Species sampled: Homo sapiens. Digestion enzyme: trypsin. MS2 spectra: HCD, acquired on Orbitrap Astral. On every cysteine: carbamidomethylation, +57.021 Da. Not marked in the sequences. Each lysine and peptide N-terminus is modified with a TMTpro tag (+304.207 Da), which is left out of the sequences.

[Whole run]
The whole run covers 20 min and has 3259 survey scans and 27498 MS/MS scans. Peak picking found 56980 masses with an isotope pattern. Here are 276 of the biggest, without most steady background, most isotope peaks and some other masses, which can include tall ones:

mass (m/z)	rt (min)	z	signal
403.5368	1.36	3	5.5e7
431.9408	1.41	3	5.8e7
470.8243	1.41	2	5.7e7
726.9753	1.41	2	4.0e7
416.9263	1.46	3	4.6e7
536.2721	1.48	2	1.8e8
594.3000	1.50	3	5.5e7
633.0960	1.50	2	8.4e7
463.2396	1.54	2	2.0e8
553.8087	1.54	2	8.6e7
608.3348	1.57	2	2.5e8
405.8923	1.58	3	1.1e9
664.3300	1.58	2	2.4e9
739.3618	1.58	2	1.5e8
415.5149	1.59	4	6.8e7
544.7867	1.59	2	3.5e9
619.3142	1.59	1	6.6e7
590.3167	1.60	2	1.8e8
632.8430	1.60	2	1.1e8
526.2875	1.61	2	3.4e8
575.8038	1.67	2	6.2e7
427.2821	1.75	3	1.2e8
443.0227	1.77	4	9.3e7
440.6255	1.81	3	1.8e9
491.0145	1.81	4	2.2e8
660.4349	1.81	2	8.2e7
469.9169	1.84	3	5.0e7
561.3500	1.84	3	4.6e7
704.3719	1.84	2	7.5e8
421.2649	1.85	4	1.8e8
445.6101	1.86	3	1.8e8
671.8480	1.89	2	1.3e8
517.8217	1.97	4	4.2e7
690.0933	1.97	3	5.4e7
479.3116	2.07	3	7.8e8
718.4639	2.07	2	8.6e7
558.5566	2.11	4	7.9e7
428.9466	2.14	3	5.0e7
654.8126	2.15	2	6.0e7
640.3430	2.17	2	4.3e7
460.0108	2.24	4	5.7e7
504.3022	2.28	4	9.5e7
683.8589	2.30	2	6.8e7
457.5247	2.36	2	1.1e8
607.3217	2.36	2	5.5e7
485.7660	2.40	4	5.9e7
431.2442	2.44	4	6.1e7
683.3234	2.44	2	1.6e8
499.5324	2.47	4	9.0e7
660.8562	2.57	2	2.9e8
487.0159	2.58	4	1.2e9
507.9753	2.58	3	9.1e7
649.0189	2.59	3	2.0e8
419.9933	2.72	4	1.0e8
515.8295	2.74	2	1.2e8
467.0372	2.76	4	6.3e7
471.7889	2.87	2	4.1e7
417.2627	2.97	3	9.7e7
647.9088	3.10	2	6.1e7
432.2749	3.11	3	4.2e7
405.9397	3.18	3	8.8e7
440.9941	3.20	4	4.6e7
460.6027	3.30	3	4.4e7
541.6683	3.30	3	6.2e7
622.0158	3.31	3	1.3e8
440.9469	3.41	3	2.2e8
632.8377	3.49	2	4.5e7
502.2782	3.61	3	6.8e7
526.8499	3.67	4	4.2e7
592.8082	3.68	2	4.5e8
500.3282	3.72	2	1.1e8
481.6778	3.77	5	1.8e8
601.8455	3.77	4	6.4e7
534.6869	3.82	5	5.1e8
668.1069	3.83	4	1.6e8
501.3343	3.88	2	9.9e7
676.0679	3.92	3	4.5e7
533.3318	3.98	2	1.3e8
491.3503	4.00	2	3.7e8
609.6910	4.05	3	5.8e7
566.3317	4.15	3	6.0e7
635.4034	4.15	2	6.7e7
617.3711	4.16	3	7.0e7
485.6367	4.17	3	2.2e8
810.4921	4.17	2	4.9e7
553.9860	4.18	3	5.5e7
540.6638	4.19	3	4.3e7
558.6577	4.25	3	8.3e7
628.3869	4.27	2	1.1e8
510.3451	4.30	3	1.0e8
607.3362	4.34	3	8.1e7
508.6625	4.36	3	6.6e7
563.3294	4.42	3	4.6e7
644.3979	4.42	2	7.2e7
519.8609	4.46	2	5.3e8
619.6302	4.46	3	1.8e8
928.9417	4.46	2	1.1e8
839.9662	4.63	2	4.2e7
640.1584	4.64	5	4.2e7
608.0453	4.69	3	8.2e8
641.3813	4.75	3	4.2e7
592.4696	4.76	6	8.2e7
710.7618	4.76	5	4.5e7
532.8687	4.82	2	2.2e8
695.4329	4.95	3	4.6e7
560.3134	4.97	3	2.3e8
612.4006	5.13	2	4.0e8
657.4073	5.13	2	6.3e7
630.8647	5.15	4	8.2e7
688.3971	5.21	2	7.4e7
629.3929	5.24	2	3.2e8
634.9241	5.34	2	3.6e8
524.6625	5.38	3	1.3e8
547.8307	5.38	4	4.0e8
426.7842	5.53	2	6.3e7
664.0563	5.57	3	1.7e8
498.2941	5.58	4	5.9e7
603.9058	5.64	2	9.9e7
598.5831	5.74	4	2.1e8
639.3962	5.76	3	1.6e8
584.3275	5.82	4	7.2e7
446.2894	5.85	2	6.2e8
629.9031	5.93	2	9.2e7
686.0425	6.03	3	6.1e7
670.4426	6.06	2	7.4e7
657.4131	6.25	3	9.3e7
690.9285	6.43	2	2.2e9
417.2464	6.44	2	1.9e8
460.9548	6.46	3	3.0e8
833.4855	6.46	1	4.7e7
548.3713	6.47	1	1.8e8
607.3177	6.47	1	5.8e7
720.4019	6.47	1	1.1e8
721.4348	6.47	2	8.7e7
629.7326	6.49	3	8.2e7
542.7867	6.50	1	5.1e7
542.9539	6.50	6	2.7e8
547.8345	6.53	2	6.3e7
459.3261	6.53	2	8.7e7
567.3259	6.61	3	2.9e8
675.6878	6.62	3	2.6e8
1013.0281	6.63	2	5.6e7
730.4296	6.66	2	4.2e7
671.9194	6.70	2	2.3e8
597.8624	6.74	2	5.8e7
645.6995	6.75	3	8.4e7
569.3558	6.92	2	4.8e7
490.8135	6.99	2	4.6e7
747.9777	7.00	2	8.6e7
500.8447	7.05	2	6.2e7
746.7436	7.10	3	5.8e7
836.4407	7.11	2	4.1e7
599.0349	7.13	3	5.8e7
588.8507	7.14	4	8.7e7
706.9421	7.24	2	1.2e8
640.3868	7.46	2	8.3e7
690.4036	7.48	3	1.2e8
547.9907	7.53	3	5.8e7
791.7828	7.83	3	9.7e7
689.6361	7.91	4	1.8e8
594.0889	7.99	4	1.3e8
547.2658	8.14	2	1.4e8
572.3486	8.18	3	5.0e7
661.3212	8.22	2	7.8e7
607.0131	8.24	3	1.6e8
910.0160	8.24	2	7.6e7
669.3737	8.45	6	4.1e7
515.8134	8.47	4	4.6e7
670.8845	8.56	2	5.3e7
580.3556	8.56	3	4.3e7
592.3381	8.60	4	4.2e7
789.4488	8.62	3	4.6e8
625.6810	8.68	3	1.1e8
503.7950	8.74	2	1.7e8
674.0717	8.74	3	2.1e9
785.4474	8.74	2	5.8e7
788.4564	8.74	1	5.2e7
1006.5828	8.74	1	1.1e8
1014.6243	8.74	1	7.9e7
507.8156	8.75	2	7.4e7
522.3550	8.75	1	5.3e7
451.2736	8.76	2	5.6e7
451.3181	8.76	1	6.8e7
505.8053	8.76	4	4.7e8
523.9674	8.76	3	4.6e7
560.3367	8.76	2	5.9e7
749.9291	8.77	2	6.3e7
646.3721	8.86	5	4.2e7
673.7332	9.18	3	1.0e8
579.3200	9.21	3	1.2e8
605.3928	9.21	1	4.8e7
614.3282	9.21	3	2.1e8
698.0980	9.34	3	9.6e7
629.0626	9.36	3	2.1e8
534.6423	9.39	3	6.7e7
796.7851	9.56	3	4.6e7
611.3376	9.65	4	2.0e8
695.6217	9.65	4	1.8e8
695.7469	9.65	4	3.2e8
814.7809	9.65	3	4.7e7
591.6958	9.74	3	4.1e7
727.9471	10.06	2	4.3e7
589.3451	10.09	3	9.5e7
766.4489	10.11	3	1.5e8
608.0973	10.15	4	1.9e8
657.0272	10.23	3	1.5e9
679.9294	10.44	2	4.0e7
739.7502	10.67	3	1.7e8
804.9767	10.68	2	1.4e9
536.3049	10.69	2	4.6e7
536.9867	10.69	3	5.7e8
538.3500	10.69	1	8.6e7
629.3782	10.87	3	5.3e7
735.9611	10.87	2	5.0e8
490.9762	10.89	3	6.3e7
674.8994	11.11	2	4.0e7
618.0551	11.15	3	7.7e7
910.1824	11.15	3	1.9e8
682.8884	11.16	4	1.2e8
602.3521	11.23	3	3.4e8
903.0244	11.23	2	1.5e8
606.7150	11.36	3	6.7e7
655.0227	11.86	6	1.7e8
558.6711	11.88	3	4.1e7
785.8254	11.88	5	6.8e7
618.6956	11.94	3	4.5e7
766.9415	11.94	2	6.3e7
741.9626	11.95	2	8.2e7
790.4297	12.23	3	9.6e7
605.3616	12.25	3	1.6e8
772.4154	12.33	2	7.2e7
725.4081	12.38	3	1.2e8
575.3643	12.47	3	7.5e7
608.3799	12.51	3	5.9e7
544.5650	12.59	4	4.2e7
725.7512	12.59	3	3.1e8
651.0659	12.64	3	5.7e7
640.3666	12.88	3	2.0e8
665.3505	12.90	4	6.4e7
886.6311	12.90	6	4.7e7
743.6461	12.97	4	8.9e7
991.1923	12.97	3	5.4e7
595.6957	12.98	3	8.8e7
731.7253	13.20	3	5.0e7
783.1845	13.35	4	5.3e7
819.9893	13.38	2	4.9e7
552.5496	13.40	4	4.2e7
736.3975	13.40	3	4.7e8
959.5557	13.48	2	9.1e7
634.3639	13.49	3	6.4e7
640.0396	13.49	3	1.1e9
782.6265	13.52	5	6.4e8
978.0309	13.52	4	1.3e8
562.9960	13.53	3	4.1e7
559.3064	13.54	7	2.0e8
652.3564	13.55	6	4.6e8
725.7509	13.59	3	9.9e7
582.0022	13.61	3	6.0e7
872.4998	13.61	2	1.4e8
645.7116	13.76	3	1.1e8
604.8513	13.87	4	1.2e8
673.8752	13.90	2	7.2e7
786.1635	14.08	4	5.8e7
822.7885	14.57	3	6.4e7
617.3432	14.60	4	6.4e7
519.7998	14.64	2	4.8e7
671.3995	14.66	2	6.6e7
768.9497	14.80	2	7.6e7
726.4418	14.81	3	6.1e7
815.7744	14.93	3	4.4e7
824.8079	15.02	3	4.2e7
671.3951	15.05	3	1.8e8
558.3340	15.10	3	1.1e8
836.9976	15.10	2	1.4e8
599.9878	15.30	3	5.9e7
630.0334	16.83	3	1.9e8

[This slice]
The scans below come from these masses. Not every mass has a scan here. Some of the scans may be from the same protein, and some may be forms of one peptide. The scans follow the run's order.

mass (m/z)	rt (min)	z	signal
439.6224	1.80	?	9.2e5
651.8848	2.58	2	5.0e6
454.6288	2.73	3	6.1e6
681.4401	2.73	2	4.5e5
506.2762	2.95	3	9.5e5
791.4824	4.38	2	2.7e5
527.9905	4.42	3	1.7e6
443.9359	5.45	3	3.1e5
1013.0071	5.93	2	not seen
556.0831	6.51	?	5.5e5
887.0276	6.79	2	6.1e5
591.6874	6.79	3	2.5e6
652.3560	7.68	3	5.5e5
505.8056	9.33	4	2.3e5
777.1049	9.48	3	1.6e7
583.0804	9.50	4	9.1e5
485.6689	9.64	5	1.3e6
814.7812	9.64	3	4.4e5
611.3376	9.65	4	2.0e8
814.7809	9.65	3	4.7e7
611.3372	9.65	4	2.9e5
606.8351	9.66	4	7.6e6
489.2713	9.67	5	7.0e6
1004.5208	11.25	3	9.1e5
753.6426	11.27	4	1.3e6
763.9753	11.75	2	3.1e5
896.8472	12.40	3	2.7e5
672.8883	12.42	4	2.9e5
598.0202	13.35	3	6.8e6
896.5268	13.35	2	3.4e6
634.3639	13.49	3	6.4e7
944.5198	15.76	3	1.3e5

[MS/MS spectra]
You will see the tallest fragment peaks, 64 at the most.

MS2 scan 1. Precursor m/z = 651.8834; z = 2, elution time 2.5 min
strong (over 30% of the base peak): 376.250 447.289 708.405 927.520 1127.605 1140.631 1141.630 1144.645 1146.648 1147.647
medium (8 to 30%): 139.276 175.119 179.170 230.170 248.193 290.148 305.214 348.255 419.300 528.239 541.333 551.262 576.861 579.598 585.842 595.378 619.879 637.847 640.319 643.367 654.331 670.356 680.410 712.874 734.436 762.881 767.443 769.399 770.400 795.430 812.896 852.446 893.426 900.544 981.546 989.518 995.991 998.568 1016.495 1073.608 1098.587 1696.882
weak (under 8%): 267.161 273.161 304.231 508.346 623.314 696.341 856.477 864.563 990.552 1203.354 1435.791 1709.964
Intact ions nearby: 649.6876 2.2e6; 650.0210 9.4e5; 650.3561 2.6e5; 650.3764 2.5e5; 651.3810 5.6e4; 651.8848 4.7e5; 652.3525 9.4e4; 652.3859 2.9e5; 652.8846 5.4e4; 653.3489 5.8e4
Ions assigned:
508.35	y2 +GK
595.38	y3 +S
856.48	y5 +FN
927.52	y6 +A
376.25	b1 +A
447.29	b2 +A
708.41	b4 +FN
795.43	b5 +S
852.45	b6 +G
348.26	a1
419.30	a2
643.37	precursor-NH3++
305.21	cleaved tag
Interpretation: AAFNSGK, 95%
Source protein: Glyceraldehyde-3-phosphate dehydrogenase (GAPDH, P04406)

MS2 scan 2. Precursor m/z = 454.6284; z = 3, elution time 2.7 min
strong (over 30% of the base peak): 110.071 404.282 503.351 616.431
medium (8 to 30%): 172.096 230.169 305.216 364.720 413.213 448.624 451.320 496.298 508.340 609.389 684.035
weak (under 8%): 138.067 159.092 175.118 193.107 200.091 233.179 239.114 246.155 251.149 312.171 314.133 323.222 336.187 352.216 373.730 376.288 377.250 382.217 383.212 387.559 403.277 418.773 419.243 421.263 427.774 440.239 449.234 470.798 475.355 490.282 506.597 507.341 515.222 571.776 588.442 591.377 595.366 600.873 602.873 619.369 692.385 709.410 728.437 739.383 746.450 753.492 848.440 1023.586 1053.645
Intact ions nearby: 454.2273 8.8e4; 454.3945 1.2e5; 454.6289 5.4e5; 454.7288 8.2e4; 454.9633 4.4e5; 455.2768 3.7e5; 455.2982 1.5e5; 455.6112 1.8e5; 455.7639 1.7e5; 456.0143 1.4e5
Ions assigned:
451.32	y1 +K
508.34	y2 +G
609.39	y3 +T
746.45	y4 +H
373.73	y4++
404.28	b1 +V
503.35	b2 +V
616.43	b3 +L
753.49	b4 +H
377.25	b4++
427.77	b5++ +T
591.38	y3-H2O
728.44	y4-H2O
364.72	y4-H2O++
421.26	y5-H2O++
470.80	y6-H2O++
418.77	b5-H2O++
376.29	a1
475.36	a2
588.44	a3
448.62	precursor-H2O+++
239.11	internal HT
251.15	internal LH
110.07	Imm-H
305.22	cleaved tag
Interpretation: VVLHTGK, 99%
Source protein: Huntingtin-interacting protein 1-related protein (HIP1R, O75146)

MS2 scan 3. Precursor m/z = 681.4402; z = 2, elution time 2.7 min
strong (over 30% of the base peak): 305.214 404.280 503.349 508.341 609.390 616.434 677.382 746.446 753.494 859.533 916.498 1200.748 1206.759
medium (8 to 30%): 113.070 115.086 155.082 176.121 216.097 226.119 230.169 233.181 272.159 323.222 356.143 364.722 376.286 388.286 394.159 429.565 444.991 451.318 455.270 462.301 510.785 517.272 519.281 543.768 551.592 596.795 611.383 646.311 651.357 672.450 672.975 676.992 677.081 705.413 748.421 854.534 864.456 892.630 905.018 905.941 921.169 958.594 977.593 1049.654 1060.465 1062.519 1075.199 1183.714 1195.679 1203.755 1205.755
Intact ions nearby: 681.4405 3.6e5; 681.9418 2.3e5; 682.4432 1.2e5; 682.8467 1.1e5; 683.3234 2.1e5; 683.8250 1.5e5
Same neutral mass as scan 2, at another charge and at about the same time. Recurring here: that scan's b1, b2, b3, b4, y1, y2, y3 and y4.
Ions assigned:
451.32	y1 +K
508.34	y2 +G
609.39	y3 +T
746.45	y4 +H
859.53	y5 +L
958.59	y6 +V
404.28	b1 +V
503.35	b2 +V
616.43	b3 +L
753.49	b4 +H
854.53	b5 +T
364.72	y4-H2O++
376.29	a1
305.21	cleaved tag
Interpretation: VVLHTGK, 99%
Source protein: Huntingtin-interacting protein 1-related protein (HIP1R, O75146)

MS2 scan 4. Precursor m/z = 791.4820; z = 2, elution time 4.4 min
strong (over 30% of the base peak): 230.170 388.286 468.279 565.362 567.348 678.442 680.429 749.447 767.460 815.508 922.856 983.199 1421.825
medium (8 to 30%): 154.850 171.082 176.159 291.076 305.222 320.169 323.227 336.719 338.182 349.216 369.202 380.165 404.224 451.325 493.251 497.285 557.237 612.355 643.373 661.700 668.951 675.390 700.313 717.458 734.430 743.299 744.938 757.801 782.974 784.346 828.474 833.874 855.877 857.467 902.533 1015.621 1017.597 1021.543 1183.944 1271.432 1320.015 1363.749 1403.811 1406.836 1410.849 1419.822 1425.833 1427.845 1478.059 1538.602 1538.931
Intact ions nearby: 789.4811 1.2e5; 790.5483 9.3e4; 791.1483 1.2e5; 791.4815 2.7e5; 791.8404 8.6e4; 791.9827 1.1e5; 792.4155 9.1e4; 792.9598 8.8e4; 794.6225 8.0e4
Ions assigned:
451.33	y1 +K
565.36	y2 +N
678.44	y3 +L
815.51	y4 +H
902.53	y5 +S
1015.62	y6 +I
468.28	b1 +Y
567.35	b2 +V
680.43	b3 +I
767.46	b4 +S
1017.60	b6 +HL
749.45	b4-H2O
782.97	precursor-NH3++
320.17	internal ISH-H2O
338.18	internal ISH
Interpretation: YVISHLNK, 99%
Source protein: Rho GTPase-activating protein 35 (ARHGAP35, Q9NRY4)

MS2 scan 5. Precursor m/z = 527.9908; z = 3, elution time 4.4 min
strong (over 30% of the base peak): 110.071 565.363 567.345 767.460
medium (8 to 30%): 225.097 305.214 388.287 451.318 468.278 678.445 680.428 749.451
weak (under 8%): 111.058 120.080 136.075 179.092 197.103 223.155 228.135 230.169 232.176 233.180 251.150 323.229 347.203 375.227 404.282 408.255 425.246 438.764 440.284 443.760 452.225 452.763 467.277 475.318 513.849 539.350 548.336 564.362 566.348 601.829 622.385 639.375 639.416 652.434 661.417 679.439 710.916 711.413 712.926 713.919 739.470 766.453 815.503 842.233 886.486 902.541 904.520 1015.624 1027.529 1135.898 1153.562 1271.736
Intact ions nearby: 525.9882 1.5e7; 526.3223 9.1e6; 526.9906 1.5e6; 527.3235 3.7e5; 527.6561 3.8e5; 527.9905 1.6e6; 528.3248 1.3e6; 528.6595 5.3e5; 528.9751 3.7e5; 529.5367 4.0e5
Same neutral mass as scan 4, at another charge and at about the same time. Shared peaks include scan 4's b3, b4, y1, y2, y3, y4, y5 and y6.
Ions assigned:
451.32	y1 +K
565.36	y2 +N
678.45	y3 +L
815.50	y4 +H
408.26	y4++
902.54	y5 +S
1015.62	y6 +I
468.28	b1 +Y
567.35	b2 +V
680.43	b3 +I
767.46	b4 +S
904.52	b5 +H
452.76	b5++
548.34	y2-NH3
661.42	y3-NH3
749.45	b4-H2O
443.76	b5-H2O++
440.28	a1
539.35	a2
652.43	a3
739.47	a4
197.10	internal SH-CO
223.16	internal HL-CO
225.10	internal SH
228.14	internal LN
251.15	internal HL
452.23	internal SHLN
110.07	Imm-H
136.08	Imm-Y
305.21	cleaved tag
Interpretation: YVISHLNK, 99%
Source protein: Rho GTPase-activating protein 35 (ARHGAP35, Q9NRY4)

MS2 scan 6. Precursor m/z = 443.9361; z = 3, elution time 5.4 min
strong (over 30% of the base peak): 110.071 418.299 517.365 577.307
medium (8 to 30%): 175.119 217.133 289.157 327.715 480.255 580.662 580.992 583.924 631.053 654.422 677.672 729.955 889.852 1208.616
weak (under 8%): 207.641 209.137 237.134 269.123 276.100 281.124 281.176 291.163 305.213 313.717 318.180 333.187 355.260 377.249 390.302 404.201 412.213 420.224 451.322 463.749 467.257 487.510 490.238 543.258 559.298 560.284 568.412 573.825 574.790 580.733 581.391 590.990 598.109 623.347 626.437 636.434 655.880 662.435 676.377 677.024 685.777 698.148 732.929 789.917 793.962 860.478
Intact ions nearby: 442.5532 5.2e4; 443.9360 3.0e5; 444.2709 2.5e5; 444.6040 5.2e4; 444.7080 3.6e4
Ions assigned:
175.12	y1 +R
333.19	y3 +GT
480.26	y4 +F
577.31	y5 +P
289.16	y5++
676.38	y6 +V
418.30	b1 +I
517.37	b2 +V
654.42	b3 +H
327.72	b3++
377.25	b4++ +V
559.30	y5-H2O
560.28	y5-NH3
390.30	a1
209.14	internal VH-CO
237.13	internal VH
110.07	Imm-H
305.21	cleaved tag
Interpretation: IVHVPFGTR, 99%
Source protein: Biotin--protein ligase (HLCS, P50747)

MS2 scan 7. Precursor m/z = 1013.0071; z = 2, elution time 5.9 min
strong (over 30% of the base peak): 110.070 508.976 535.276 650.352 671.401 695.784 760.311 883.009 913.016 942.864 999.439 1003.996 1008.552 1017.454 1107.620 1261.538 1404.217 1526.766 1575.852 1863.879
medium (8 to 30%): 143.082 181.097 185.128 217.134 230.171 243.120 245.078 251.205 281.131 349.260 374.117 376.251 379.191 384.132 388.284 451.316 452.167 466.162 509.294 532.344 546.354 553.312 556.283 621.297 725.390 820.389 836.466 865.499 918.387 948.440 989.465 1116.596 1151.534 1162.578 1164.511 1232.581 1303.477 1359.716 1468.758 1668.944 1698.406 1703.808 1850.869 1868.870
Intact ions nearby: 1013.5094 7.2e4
Ions assigned:
451.32	y1 +K
1008.55	y6
1107.62	y7 +V
1359.72	y9 +HD
535.28	b2 +DD
918.39	b5 +MHD
1017.45	b6 +V
1261.54	b8 +ED
695.78	b9++ +E
999.44	b6-H2O
989.47	a6
1004.00	precursor-H2O++
374.12	internal EDE
384.13	internal DMH
110.07	Imm-H
Interpretation: DDMHDVEDELAK, 98%
Source protein: Gamma-adducin (ADD3, Q9UEY8)

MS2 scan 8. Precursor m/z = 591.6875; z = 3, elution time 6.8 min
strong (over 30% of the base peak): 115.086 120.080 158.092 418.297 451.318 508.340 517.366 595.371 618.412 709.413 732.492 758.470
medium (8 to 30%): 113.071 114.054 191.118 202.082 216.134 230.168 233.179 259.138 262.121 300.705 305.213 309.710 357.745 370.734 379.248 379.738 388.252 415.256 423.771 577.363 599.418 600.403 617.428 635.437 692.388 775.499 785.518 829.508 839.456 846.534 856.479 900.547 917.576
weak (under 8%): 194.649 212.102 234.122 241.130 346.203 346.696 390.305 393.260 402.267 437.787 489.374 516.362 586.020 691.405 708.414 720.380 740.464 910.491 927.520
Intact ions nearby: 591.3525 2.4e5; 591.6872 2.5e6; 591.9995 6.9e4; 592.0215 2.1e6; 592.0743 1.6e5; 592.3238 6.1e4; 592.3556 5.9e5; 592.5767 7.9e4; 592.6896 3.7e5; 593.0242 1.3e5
Against scan 1, the neutral mass is about 470.29 Da heavier. The peaks in common include scan 1's y2, y3, y5 and y6. Moved by the same mass: scan 1's b1 to 846.53 (b5 here), b2 to 917.58 (b6 here).
Ions assigned:
451.32	y1 +K
508.34	y2 +G
595.37	y3 +S
709.41	y4 +N
856.48	y5 +F
927.52	y6 +A
418.30	b1 +L
517.37	b2 +V
618.41	b3 +T
775.50	b4 +R(+0.98)
388.25	b4++
846.53	b5 +A
423.77	b5++
917.58	b6 +A
577.36	y3-H2O
691.41	y4-H2O
692.39	y4-NH3
346.20	y4-H2O++
346.70	y4-NH3++
839.46	y5-NH3
910.49	y6-NH3
600.40	b3-H2O
758.47	b4-NH3
379.25	b4-H2O++
379.74	b4-NH3++
829.51	b5-NH3
415.26	b5-NH3++
900.55	b6-NH3
390.31	a1
489.37	a2
202.08	internal NS
241.13	internal TR(+0.98)-H2O
259.14	internal TR(+0.98)
120.08	Imm-F
305.21	cleaved tag
Interpretation: LVTR(+0.98)AAFNSGK, 90%
Source protein: Glyceraldehyde-3-phosphate dehydrogenase (GAPDH, P04406)

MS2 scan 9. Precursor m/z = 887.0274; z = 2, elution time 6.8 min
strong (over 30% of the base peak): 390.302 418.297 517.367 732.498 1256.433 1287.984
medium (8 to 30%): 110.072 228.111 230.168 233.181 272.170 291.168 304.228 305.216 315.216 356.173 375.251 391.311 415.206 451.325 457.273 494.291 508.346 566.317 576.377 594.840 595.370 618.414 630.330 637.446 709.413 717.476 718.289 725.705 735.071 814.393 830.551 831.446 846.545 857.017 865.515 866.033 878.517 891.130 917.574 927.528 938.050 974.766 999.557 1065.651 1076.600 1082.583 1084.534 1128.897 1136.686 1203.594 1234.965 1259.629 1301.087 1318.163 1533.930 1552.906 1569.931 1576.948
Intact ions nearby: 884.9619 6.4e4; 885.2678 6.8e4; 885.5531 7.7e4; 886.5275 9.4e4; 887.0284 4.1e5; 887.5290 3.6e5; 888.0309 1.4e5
The same neutral mass as scan 8, at another charge and at about the same time. A modification may sit on another residue here, which would move the fragments between the two sites. The peaks in common include that scan's b1, b2, b3, y1, y2 and y3.
Ions assigned:
451.33	y1 +K
508.35	y2 +G
595.37	y3 +S
999.56	y7
418.30	b1 +L
517.37	b2 +V
618.41	b3 +T
390.30	a1
878.52	precursor-NH3++
305.22	cleaved tag
Interpretation: LVTRAAFN(+0.98)SGK, 75%; LVTRAAFNSGK isolated at M+1, 10%
The extra dalton could be deamidation or an isotope peak.
Source protein: Glyceraldehyde-3-phosphate dehydrogenase (GAPDH, P04406)

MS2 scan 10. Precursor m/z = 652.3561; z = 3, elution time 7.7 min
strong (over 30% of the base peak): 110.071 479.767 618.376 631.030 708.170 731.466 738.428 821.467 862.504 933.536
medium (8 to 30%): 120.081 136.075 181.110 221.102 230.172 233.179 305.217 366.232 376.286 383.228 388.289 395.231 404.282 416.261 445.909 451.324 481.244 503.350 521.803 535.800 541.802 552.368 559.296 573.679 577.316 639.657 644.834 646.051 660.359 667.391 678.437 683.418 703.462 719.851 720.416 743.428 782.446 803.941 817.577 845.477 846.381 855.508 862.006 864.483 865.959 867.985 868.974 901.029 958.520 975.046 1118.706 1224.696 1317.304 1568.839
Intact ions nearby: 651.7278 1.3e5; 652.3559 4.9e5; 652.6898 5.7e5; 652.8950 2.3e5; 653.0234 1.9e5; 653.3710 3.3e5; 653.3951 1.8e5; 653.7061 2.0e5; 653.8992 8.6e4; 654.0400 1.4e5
Ions assigned:
667.39	y3 +SKE
738.43	y4 +A
404.28	b1 +V
503.35	b2 +V
618.38	b3 +D
731.47	b4 +L
862.50	b5 +M
933.54	b6 +A
535.80	b7++ +H
644.83	b9++ +M(+15.99)A
720.42	y4-H2O
821.47	y5-CH4SO
958.52	y6-CH4SO
376.29	a1
703.46	a4
110.07	Imm-H
Interpretation: VVDLMAHM(+15.99)ASKE, 99%
Source protein: Glyceraldehyde-3-phosphate dehydrogenase (GAPDH, P04406)

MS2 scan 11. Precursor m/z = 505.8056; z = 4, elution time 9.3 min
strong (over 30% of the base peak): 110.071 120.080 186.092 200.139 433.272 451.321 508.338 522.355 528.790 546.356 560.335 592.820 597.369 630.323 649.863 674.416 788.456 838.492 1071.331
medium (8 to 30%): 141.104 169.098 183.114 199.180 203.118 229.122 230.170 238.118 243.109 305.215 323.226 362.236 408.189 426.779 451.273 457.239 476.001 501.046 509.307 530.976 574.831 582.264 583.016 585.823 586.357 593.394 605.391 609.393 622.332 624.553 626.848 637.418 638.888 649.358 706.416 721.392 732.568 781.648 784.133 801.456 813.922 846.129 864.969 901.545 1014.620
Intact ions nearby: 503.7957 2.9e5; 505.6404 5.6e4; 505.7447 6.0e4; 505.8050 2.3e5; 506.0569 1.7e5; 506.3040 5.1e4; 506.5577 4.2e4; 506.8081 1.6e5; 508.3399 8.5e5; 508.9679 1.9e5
Ions assigned:
451.32	y1 +K
522.36	y2 +A
593.39	y3 +A
838.49	y6 +STG
560.34	y9++ +IPA
362.24	b1 +G
433.27	b2 +A
546.36	b3 +L
674.42	b4 +Q
788.46	b5 +N
901.55	b6 +I
1014.62	b7 +I
305.22	cleaved tag
Interpretation: GALQNIIPASTGAAK, 99%
Source protein: Glyceraldehyde-3-phosphate dehydrogenase (GAPDH, P04406)

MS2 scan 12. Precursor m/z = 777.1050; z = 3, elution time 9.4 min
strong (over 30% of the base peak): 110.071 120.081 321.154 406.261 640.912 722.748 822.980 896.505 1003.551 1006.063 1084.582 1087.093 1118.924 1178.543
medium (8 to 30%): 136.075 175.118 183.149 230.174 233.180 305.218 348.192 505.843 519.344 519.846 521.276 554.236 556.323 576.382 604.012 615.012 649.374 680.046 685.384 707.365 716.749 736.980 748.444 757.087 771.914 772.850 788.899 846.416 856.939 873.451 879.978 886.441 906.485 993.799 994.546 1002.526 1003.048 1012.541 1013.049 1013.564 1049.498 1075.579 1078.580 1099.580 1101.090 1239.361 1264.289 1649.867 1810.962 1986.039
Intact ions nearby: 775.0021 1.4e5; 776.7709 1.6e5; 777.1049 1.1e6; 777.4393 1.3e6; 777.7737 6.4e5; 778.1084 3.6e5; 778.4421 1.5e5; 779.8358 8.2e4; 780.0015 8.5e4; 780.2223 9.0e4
Ions assigned:
886.44	y7
1049.50	y8 +Y
1178.54	y9 +E
1810.96	y12 +SKL
406.26	b1 +T
519.34	b2 +I
519.85	b4++ +SK
576.38	b5++ +L
640.91	b6++ +E
822.98	b9++ +YSN
896.51	b10++ +F
321.15	y2-NH3
521.28	y4-NH3
348.19	internal FSI
120.08	Imm-F
136.08	Imm-Y
Interpretation: TISKLEYSNFSIRY, 99%
Source protein: Acylphosphatase-2 (ACYP2, P14621)

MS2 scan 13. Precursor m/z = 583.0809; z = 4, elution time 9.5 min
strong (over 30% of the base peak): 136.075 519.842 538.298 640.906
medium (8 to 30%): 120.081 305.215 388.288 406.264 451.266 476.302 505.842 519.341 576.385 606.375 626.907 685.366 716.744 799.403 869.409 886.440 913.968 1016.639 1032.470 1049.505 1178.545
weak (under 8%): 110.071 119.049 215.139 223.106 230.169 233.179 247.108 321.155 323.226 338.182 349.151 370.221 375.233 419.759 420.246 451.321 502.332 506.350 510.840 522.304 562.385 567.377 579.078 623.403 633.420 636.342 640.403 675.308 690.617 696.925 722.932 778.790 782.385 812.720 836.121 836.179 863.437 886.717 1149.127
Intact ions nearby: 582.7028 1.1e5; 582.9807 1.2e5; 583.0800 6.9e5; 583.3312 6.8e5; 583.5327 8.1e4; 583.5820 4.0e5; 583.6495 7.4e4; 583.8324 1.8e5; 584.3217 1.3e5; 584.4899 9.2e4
Same neutral mass as scan 12, at another charge and at about the same time. The peaks in common include that scan's b1, b2, b4++, b5++, b6++, y7, y8 and y9.
Ions assigned:
338.18	y2 +RY
451.27	y3 +I
538.30	y4 +S
685.37	y5 +F
799.40	y6 +N
886.44	y7 +S
1049.51	y8 +Y
1178.55	y9 +E
406.26	b1 +T
519.34	b2 +I
606.38	b3 +S
519.84	b4++ +K
576.39	b5++ +L
640.91	b6++ +E
716.74	b13+++
321.16	y2-NH3
782.39	y6-NH3
869.41	y7-NH3
1032.47	y8-NH3
510.84	b4-H2O++
567.38	b5-H2O++
349.15	internal SNF
633.42	internal ISK
120.08	Imm-F
136.08	Imm-Y
305.22	cleaved tag
Interpretation: TISKLEYSNFSIRY, 99%
Source protein: Acylphosphatase-2 (ACYP2, P14621)

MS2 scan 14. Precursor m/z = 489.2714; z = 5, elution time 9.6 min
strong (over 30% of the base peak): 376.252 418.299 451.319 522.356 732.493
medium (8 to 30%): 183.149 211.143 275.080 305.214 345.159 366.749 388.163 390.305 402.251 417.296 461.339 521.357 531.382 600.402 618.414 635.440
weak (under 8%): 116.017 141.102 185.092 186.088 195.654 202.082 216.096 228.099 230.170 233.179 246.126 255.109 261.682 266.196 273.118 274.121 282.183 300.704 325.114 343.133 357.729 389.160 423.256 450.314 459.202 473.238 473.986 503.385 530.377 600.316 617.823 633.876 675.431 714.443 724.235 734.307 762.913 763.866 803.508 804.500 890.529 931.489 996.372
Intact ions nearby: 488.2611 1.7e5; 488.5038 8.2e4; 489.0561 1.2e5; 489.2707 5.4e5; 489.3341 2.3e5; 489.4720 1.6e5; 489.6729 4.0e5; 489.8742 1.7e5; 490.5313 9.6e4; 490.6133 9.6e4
Ions assigned:
451.32	y1 +K
522.36	y2 +A
261.68	y2++
635.44	y3 +L
732.49	y4 +P
366.75	y4++
418.30	b1 +I
531.38	b2 +I
618.41	b3 +S
890.53	b6 +NAS
600.40	b3-H2O
714.44	b4-H2O
390.31	a1
503.39	a2
183.15	internal PL-CO
186.09	internal NA
202.08	internal SN
211.14	internal PL
216.10	internal TN
246.13	internal CL-CO
255.11	internal SNA-H2O
273.12	internal SNA
274.12	internal CL
275.08	internal NC
282.18	internal LAP
345.16	internal CLA
388.16	internal NCL
459.20	internal NCLA
305.21	cleaved tag
Interpretation: IISNASCTTNCLAPLAK, 99%
Source protein: Glyceraldehyde-3-phosphate dehydrogenase (GAPDH, P04406)

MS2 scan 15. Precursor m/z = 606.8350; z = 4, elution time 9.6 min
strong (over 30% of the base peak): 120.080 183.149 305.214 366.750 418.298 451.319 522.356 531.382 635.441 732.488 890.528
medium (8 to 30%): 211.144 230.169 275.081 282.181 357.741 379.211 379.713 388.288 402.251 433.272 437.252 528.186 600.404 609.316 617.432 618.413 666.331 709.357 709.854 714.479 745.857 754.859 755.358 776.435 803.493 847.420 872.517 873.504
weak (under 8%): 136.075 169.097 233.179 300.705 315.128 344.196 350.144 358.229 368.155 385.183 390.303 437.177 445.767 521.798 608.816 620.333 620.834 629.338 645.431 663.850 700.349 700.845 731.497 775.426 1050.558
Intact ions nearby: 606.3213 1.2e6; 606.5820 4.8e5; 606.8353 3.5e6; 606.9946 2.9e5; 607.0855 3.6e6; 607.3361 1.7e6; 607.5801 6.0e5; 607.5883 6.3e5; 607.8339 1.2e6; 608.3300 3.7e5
Ions assigned: none made
Interpretation: no reliable match

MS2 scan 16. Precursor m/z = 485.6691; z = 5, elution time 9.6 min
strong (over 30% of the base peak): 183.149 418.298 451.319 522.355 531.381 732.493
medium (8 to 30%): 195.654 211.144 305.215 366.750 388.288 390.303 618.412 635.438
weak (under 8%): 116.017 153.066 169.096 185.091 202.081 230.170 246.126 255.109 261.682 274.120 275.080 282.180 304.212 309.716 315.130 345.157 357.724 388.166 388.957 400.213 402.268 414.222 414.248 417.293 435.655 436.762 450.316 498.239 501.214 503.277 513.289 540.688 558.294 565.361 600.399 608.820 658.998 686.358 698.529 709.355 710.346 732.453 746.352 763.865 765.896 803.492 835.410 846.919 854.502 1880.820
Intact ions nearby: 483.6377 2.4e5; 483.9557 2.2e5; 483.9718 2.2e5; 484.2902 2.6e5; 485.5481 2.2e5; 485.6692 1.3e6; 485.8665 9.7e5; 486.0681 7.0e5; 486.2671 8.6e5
Ions assigned: none made
Interpretation: no peptide assigned

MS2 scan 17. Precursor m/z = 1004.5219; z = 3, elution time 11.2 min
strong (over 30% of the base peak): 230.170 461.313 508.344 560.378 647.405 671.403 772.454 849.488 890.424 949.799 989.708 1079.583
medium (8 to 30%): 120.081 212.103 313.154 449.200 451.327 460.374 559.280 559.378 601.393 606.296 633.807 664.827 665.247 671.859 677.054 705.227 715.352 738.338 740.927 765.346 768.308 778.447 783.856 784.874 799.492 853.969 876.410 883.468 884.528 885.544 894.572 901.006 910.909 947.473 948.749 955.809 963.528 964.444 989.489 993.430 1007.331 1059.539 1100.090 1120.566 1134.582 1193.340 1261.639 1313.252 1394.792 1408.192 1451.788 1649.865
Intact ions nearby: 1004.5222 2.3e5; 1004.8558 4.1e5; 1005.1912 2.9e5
Ions assigned:
451.33	y1 +K
508.34	y2 +G
671.40	y3 +Y
772.45	y4 +T
885.54	y5 +I
1394.79	y9
1451.79	y10 +G
461.31	b2 +GV
560.38	b3 +V
647.41	b4 +S
778.45	b5 +M
849.49	b6 +A
963.53	b7 +N
1134.58	b9 +NG
1649.87	y12-NH3
1059.54	b8-H2O
313.15	internal PNT
120.08	Imm-F
Interpretation: GVVSMANNGPNTNGSQFFITYGK, 99%
Source protein: Peptidyl-prolyl cis-trans isomerase-like 3 (PPIL3, Q9H2H8)

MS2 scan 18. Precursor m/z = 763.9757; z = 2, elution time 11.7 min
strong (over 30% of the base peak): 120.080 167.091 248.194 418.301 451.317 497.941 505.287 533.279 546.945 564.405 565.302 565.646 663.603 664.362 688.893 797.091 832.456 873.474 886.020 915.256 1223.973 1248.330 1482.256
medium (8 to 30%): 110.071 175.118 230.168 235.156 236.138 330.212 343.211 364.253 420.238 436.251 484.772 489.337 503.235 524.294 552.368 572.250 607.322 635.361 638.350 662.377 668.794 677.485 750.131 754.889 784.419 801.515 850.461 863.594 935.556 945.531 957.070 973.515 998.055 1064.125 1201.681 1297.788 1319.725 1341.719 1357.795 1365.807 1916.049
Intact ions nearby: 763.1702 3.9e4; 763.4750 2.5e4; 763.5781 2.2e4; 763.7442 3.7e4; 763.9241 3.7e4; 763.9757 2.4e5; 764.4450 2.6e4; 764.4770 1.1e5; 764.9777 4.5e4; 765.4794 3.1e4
Ions assigned:
451.32	y1 +K
564.41	y2 +L
677.49	y3 +L
436.25	b1 +M
664.36	b3 +LD
850.46	b5 +SV
832.46	b5-H2O
945.53	b6-H2O
Interpretation: MLDSVLLK, 95%
Source protein: Son of sevenless homolog 2 (SOS2, Q07890)

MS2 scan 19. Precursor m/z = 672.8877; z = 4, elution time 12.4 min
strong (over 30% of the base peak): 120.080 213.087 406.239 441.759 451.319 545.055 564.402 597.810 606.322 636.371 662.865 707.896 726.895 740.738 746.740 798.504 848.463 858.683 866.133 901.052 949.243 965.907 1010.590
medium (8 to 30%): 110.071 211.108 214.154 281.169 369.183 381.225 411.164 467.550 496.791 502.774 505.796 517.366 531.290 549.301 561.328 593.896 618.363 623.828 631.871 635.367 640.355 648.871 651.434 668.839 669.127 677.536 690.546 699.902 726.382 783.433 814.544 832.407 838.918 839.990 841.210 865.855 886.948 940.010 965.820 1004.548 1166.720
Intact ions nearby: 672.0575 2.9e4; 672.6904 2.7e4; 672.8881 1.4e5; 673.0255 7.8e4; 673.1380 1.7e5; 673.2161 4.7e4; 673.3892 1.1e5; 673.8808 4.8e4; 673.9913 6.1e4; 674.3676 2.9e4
Ions assigned:
451.32	y1 +K
564.40	y2 +L
651.43	y3 +S
798.50	y4 +F
1010.59	y6 +PD
505.80	y6++
561.33	b3 +ANA
406.24	b5++ +LH
441.76	b6++ +A
549.30	b8++ +TN
606.32	b9++ +N
662.87	b10++ +L
726.90	b11++ +Q
783.43	b12++ +I
839.99	b13++ +I
496.79	y6-H2O++
597.81	b9-NH3++
213.09	internal PD
110.07	Imm-H
120.08	Imm-F
Interpretation: ANALHATNNLQIIPDFSLK, 99%
Source protein: Rabankyrin-5 (ANKFY1, Q9P2R3)

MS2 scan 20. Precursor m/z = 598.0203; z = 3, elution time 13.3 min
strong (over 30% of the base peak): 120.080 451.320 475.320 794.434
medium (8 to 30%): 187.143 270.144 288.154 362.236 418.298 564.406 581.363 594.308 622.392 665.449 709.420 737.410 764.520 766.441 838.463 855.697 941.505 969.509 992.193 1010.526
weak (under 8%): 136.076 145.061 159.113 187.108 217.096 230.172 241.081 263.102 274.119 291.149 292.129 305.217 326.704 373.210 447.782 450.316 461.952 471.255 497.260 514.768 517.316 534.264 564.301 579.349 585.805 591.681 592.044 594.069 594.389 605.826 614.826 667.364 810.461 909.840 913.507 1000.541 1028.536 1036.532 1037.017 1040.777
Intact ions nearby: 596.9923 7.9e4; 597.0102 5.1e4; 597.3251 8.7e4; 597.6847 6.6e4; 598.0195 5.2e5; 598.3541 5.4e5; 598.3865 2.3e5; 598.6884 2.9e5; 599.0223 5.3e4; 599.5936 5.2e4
Ions assigned:
451.32	y1 +K
564.41	y2 +L
665.45	y3 +T
764.52	y4 +V
362.24	b1 +G
475.32	b2 +I
622.39	b3 +F
737.41	b4 +N(+0.98)
794.43	b5 +G
941.51	b6 +F
1028.54	b7 +S
1010.53	b7-H2O
594.39	a3
709.42	a4
766.44	a5
913.51	a6
1000.54	a7
159.11	internal SV-CO
187.11	internal SV
263.10	internal FN(+0.98)
270.14	internal SVT-H2O
274.12	internal GFS-H2O
288.15	internal SVT
292.13	internal GFS
120.08	Imm-F
305.22	cleaved tag
Interpretation: GIFN(+0.98)GFSVTLK, 99%
Source protein: Solute carrier family 25 member 3 (SLC25A3, Q00325)

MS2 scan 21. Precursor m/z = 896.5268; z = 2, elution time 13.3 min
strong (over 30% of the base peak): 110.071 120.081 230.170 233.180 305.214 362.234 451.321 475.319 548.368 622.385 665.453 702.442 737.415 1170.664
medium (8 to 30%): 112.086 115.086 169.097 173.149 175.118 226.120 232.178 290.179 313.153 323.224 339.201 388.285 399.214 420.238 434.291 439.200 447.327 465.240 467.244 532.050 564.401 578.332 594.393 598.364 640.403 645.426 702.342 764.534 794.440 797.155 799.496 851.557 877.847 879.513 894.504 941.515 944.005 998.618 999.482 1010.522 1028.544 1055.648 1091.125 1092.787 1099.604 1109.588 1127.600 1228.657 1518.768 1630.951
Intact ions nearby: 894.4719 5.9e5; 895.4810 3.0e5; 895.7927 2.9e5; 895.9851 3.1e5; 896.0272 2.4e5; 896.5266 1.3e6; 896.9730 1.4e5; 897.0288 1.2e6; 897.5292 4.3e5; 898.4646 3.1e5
Same neutral mass as scan 20, in a different charge state and at about the same time. Shared peaks include scan 20's b4, b5, b6, b7, y1, y2, y3 and y4.
Ions assigned:
451.32	y1 +K
564.40	y2 +L
665.45	y3 +T
764.53	y4 +V
851.56	y5 +S
998.62	y6 +F
1055.65	y7 +G
1170.66	y8 +N(+0.98)
362.23	b1 +G
475.32	b2 +I
622.39	b3 +F
737.42	b4 +N(+0.98)
794.44	b5 +G
941.52	b6 +F
1028.54	b7 +S
1127.60	b8 +V
1228.66	b9 +T
434.29	y1-NH3
1010.52	b7-H2O
1109.59	b8-H2O
447.33	a2
594.39	a3
120.08	Imm-F
305.21	cleaved tag
Interpretation: GIFN(+0.98)GFSVTLK, 99%
Source protein: Solute carrier family 25 member 3 (SLC25A3, Q00325)

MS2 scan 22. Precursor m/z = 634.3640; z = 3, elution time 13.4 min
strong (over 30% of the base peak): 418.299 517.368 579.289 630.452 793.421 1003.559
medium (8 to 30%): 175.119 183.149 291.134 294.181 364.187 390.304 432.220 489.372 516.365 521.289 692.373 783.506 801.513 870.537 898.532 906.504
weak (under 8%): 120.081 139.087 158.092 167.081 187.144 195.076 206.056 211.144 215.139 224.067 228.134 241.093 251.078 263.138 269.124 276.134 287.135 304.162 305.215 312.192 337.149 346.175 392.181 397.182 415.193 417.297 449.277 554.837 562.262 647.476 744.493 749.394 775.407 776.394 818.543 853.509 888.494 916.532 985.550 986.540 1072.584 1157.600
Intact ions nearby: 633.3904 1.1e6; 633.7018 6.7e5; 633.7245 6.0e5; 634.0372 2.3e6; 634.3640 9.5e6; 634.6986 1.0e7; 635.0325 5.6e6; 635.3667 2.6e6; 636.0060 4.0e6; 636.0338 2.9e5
Ions assigned:
175.12	y1 +R
304.16	y2 +E
432.22	y3 +Q
579.29	y4 +F
692.37	y5 +I
793.42	y6 +T
906.50	y7 +I
1003.56	y8 +P
1157.60	y10 +GN(-17.03)
418.30	b1 +L
517.37	b2 +V
630.45	b3 +I
744.49	b4 +N
801.51	b5 +G
898.53	b6 +N(-17.03)
158.09	y1-NH3
287.14	y2-NH3
415.19	y3-NH3
562.26	y4-NH3
775.41	y6-H2O
776.39	y6-NH3
888.49	y7-H2O
985.55	y8-H2O
986.54	y8-NH3
783.51	b5-H2O
390.30	a1
489.37	a2
870.54	a6
167.08	internal N(-17.03)P-CO
183.15	internal PI-CO
187.14	internal IT-CO
195.08	internal N(-17.03)P
211.14	internal PI
215.14	internal IT
228.13	internal IN
276.13	internal FQ
294.18	internal PIT-H2O
312.19	internal PIT
120.08	Imm-F
305.22	cleaved tag
Interpretation: LVINGN(-17.03)PITIFQER, 90%
Source protein: Glyceraldehyde-3-phosphate dehydrogenase (GAPDH, P04406)

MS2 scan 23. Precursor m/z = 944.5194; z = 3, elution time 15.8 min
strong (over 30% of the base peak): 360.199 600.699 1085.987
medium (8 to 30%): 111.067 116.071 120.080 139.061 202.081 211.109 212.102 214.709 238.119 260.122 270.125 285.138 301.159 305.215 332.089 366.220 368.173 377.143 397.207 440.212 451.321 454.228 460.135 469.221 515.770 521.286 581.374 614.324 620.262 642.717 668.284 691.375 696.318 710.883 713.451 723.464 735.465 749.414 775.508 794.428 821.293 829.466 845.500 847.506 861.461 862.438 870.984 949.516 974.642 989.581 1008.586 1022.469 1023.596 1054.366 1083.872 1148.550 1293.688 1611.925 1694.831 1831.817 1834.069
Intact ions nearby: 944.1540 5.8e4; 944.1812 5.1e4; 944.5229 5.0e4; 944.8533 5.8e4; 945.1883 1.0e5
Ions assigned:
451.32	y1 +K
735.47	y4 +GQV
1008.59	y6 +SW
521.29	b2 +TD
120.08	Imm-F
305.22	cleaved tag
Interpretation: TDTPIESFPTVFAISWGQVK, 60%
Source protein: Protein ELYS (AHCTF1, Q8WYP5), if the peptide is right

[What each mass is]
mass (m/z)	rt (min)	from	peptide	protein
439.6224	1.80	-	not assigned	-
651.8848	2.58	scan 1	AAFNSGK	GAPDH
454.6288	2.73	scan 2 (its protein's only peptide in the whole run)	VVLHTGK	HIP1R (rests on one peptide)
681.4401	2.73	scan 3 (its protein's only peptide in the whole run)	VVLHTGK	HIP1R (rests on one peptide)
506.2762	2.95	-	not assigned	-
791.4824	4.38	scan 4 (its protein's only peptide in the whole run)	YVISHLNK	ARHGAP35 (rests on one peptide)
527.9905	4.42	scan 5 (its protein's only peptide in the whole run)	YVISHLNK	ARHGAP35 (rests on one peptide)
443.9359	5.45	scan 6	IVHVPFGTR	HLCS
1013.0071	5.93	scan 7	DDMHDVEDELAK	ADD3
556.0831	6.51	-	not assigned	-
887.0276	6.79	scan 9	LVTRAAFN(+0.98)SGK (uncertain)	GAPDH
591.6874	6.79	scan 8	LVTR(+0.98)AAFNSGK	GAPDH
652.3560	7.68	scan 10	VVDLMAHM(+15.99)ASKE	GAPDH
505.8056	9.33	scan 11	GALQNIIPASTGAAK	GAPDH
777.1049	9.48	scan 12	TISKLEYSNFSIRY	ACYP2
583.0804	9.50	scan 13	TISKLEYSNFSIRY	ACYP2
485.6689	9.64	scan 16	not assigned	-
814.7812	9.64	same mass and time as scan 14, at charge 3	IISNASCTTNCLAPLAK	GAPDH
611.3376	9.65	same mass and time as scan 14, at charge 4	IISNASCTTNCLAPLAK	GAPDH
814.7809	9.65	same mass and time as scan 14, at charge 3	IISNASCTTNCLAPLAK	GAPDH
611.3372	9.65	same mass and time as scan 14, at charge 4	IISNASCTTNCLAPLAK	GAPDH
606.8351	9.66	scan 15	not assigned	-
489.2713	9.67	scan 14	IISNASCTTNCLAPLAK	GAPDH
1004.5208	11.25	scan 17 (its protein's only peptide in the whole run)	GVVSMANNGPNTNGSQFFITYGK	PPIL3 (rests on one peptide)
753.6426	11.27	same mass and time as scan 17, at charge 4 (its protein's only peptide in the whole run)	GVVSMANNGPNTNGSQFFITYGK	PPIL3 (rests on one peptide)
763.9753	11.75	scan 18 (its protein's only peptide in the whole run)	MLDSVLLK	SOS2 (rests on one peptide)
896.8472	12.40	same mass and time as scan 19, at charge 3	ANALHATNNLQIIPDFSLK	ANKFY1
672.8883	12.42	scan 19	ANALHATNNLQIIPDFSLK	ANKFY1
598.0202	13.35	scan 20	GIFN(+0.98)GFSVTLK	SLC25A3
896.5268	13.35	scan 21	GIFN(+0.98)GFSVTLK	SLC25A3
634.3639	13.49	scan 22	LVINGN(-17.03)PITIFQER	GAPDH
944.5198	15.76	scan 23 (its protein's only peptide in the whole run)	TDTPIESFPTVFAISWGQVK (uncertain)	AHCTF1, if the peptide is right (rests on one peptide)

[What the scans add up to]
- Scans 1, 8, 9, 10, 11, 14 and 22: 6 peptides of Glyceraldehyde-3-phosphate dehydrogenase (GAPDH, P04406). These scans cover residues 17-27, 67-80, 146-162, 201-215 and 324-335 of its 335 residues.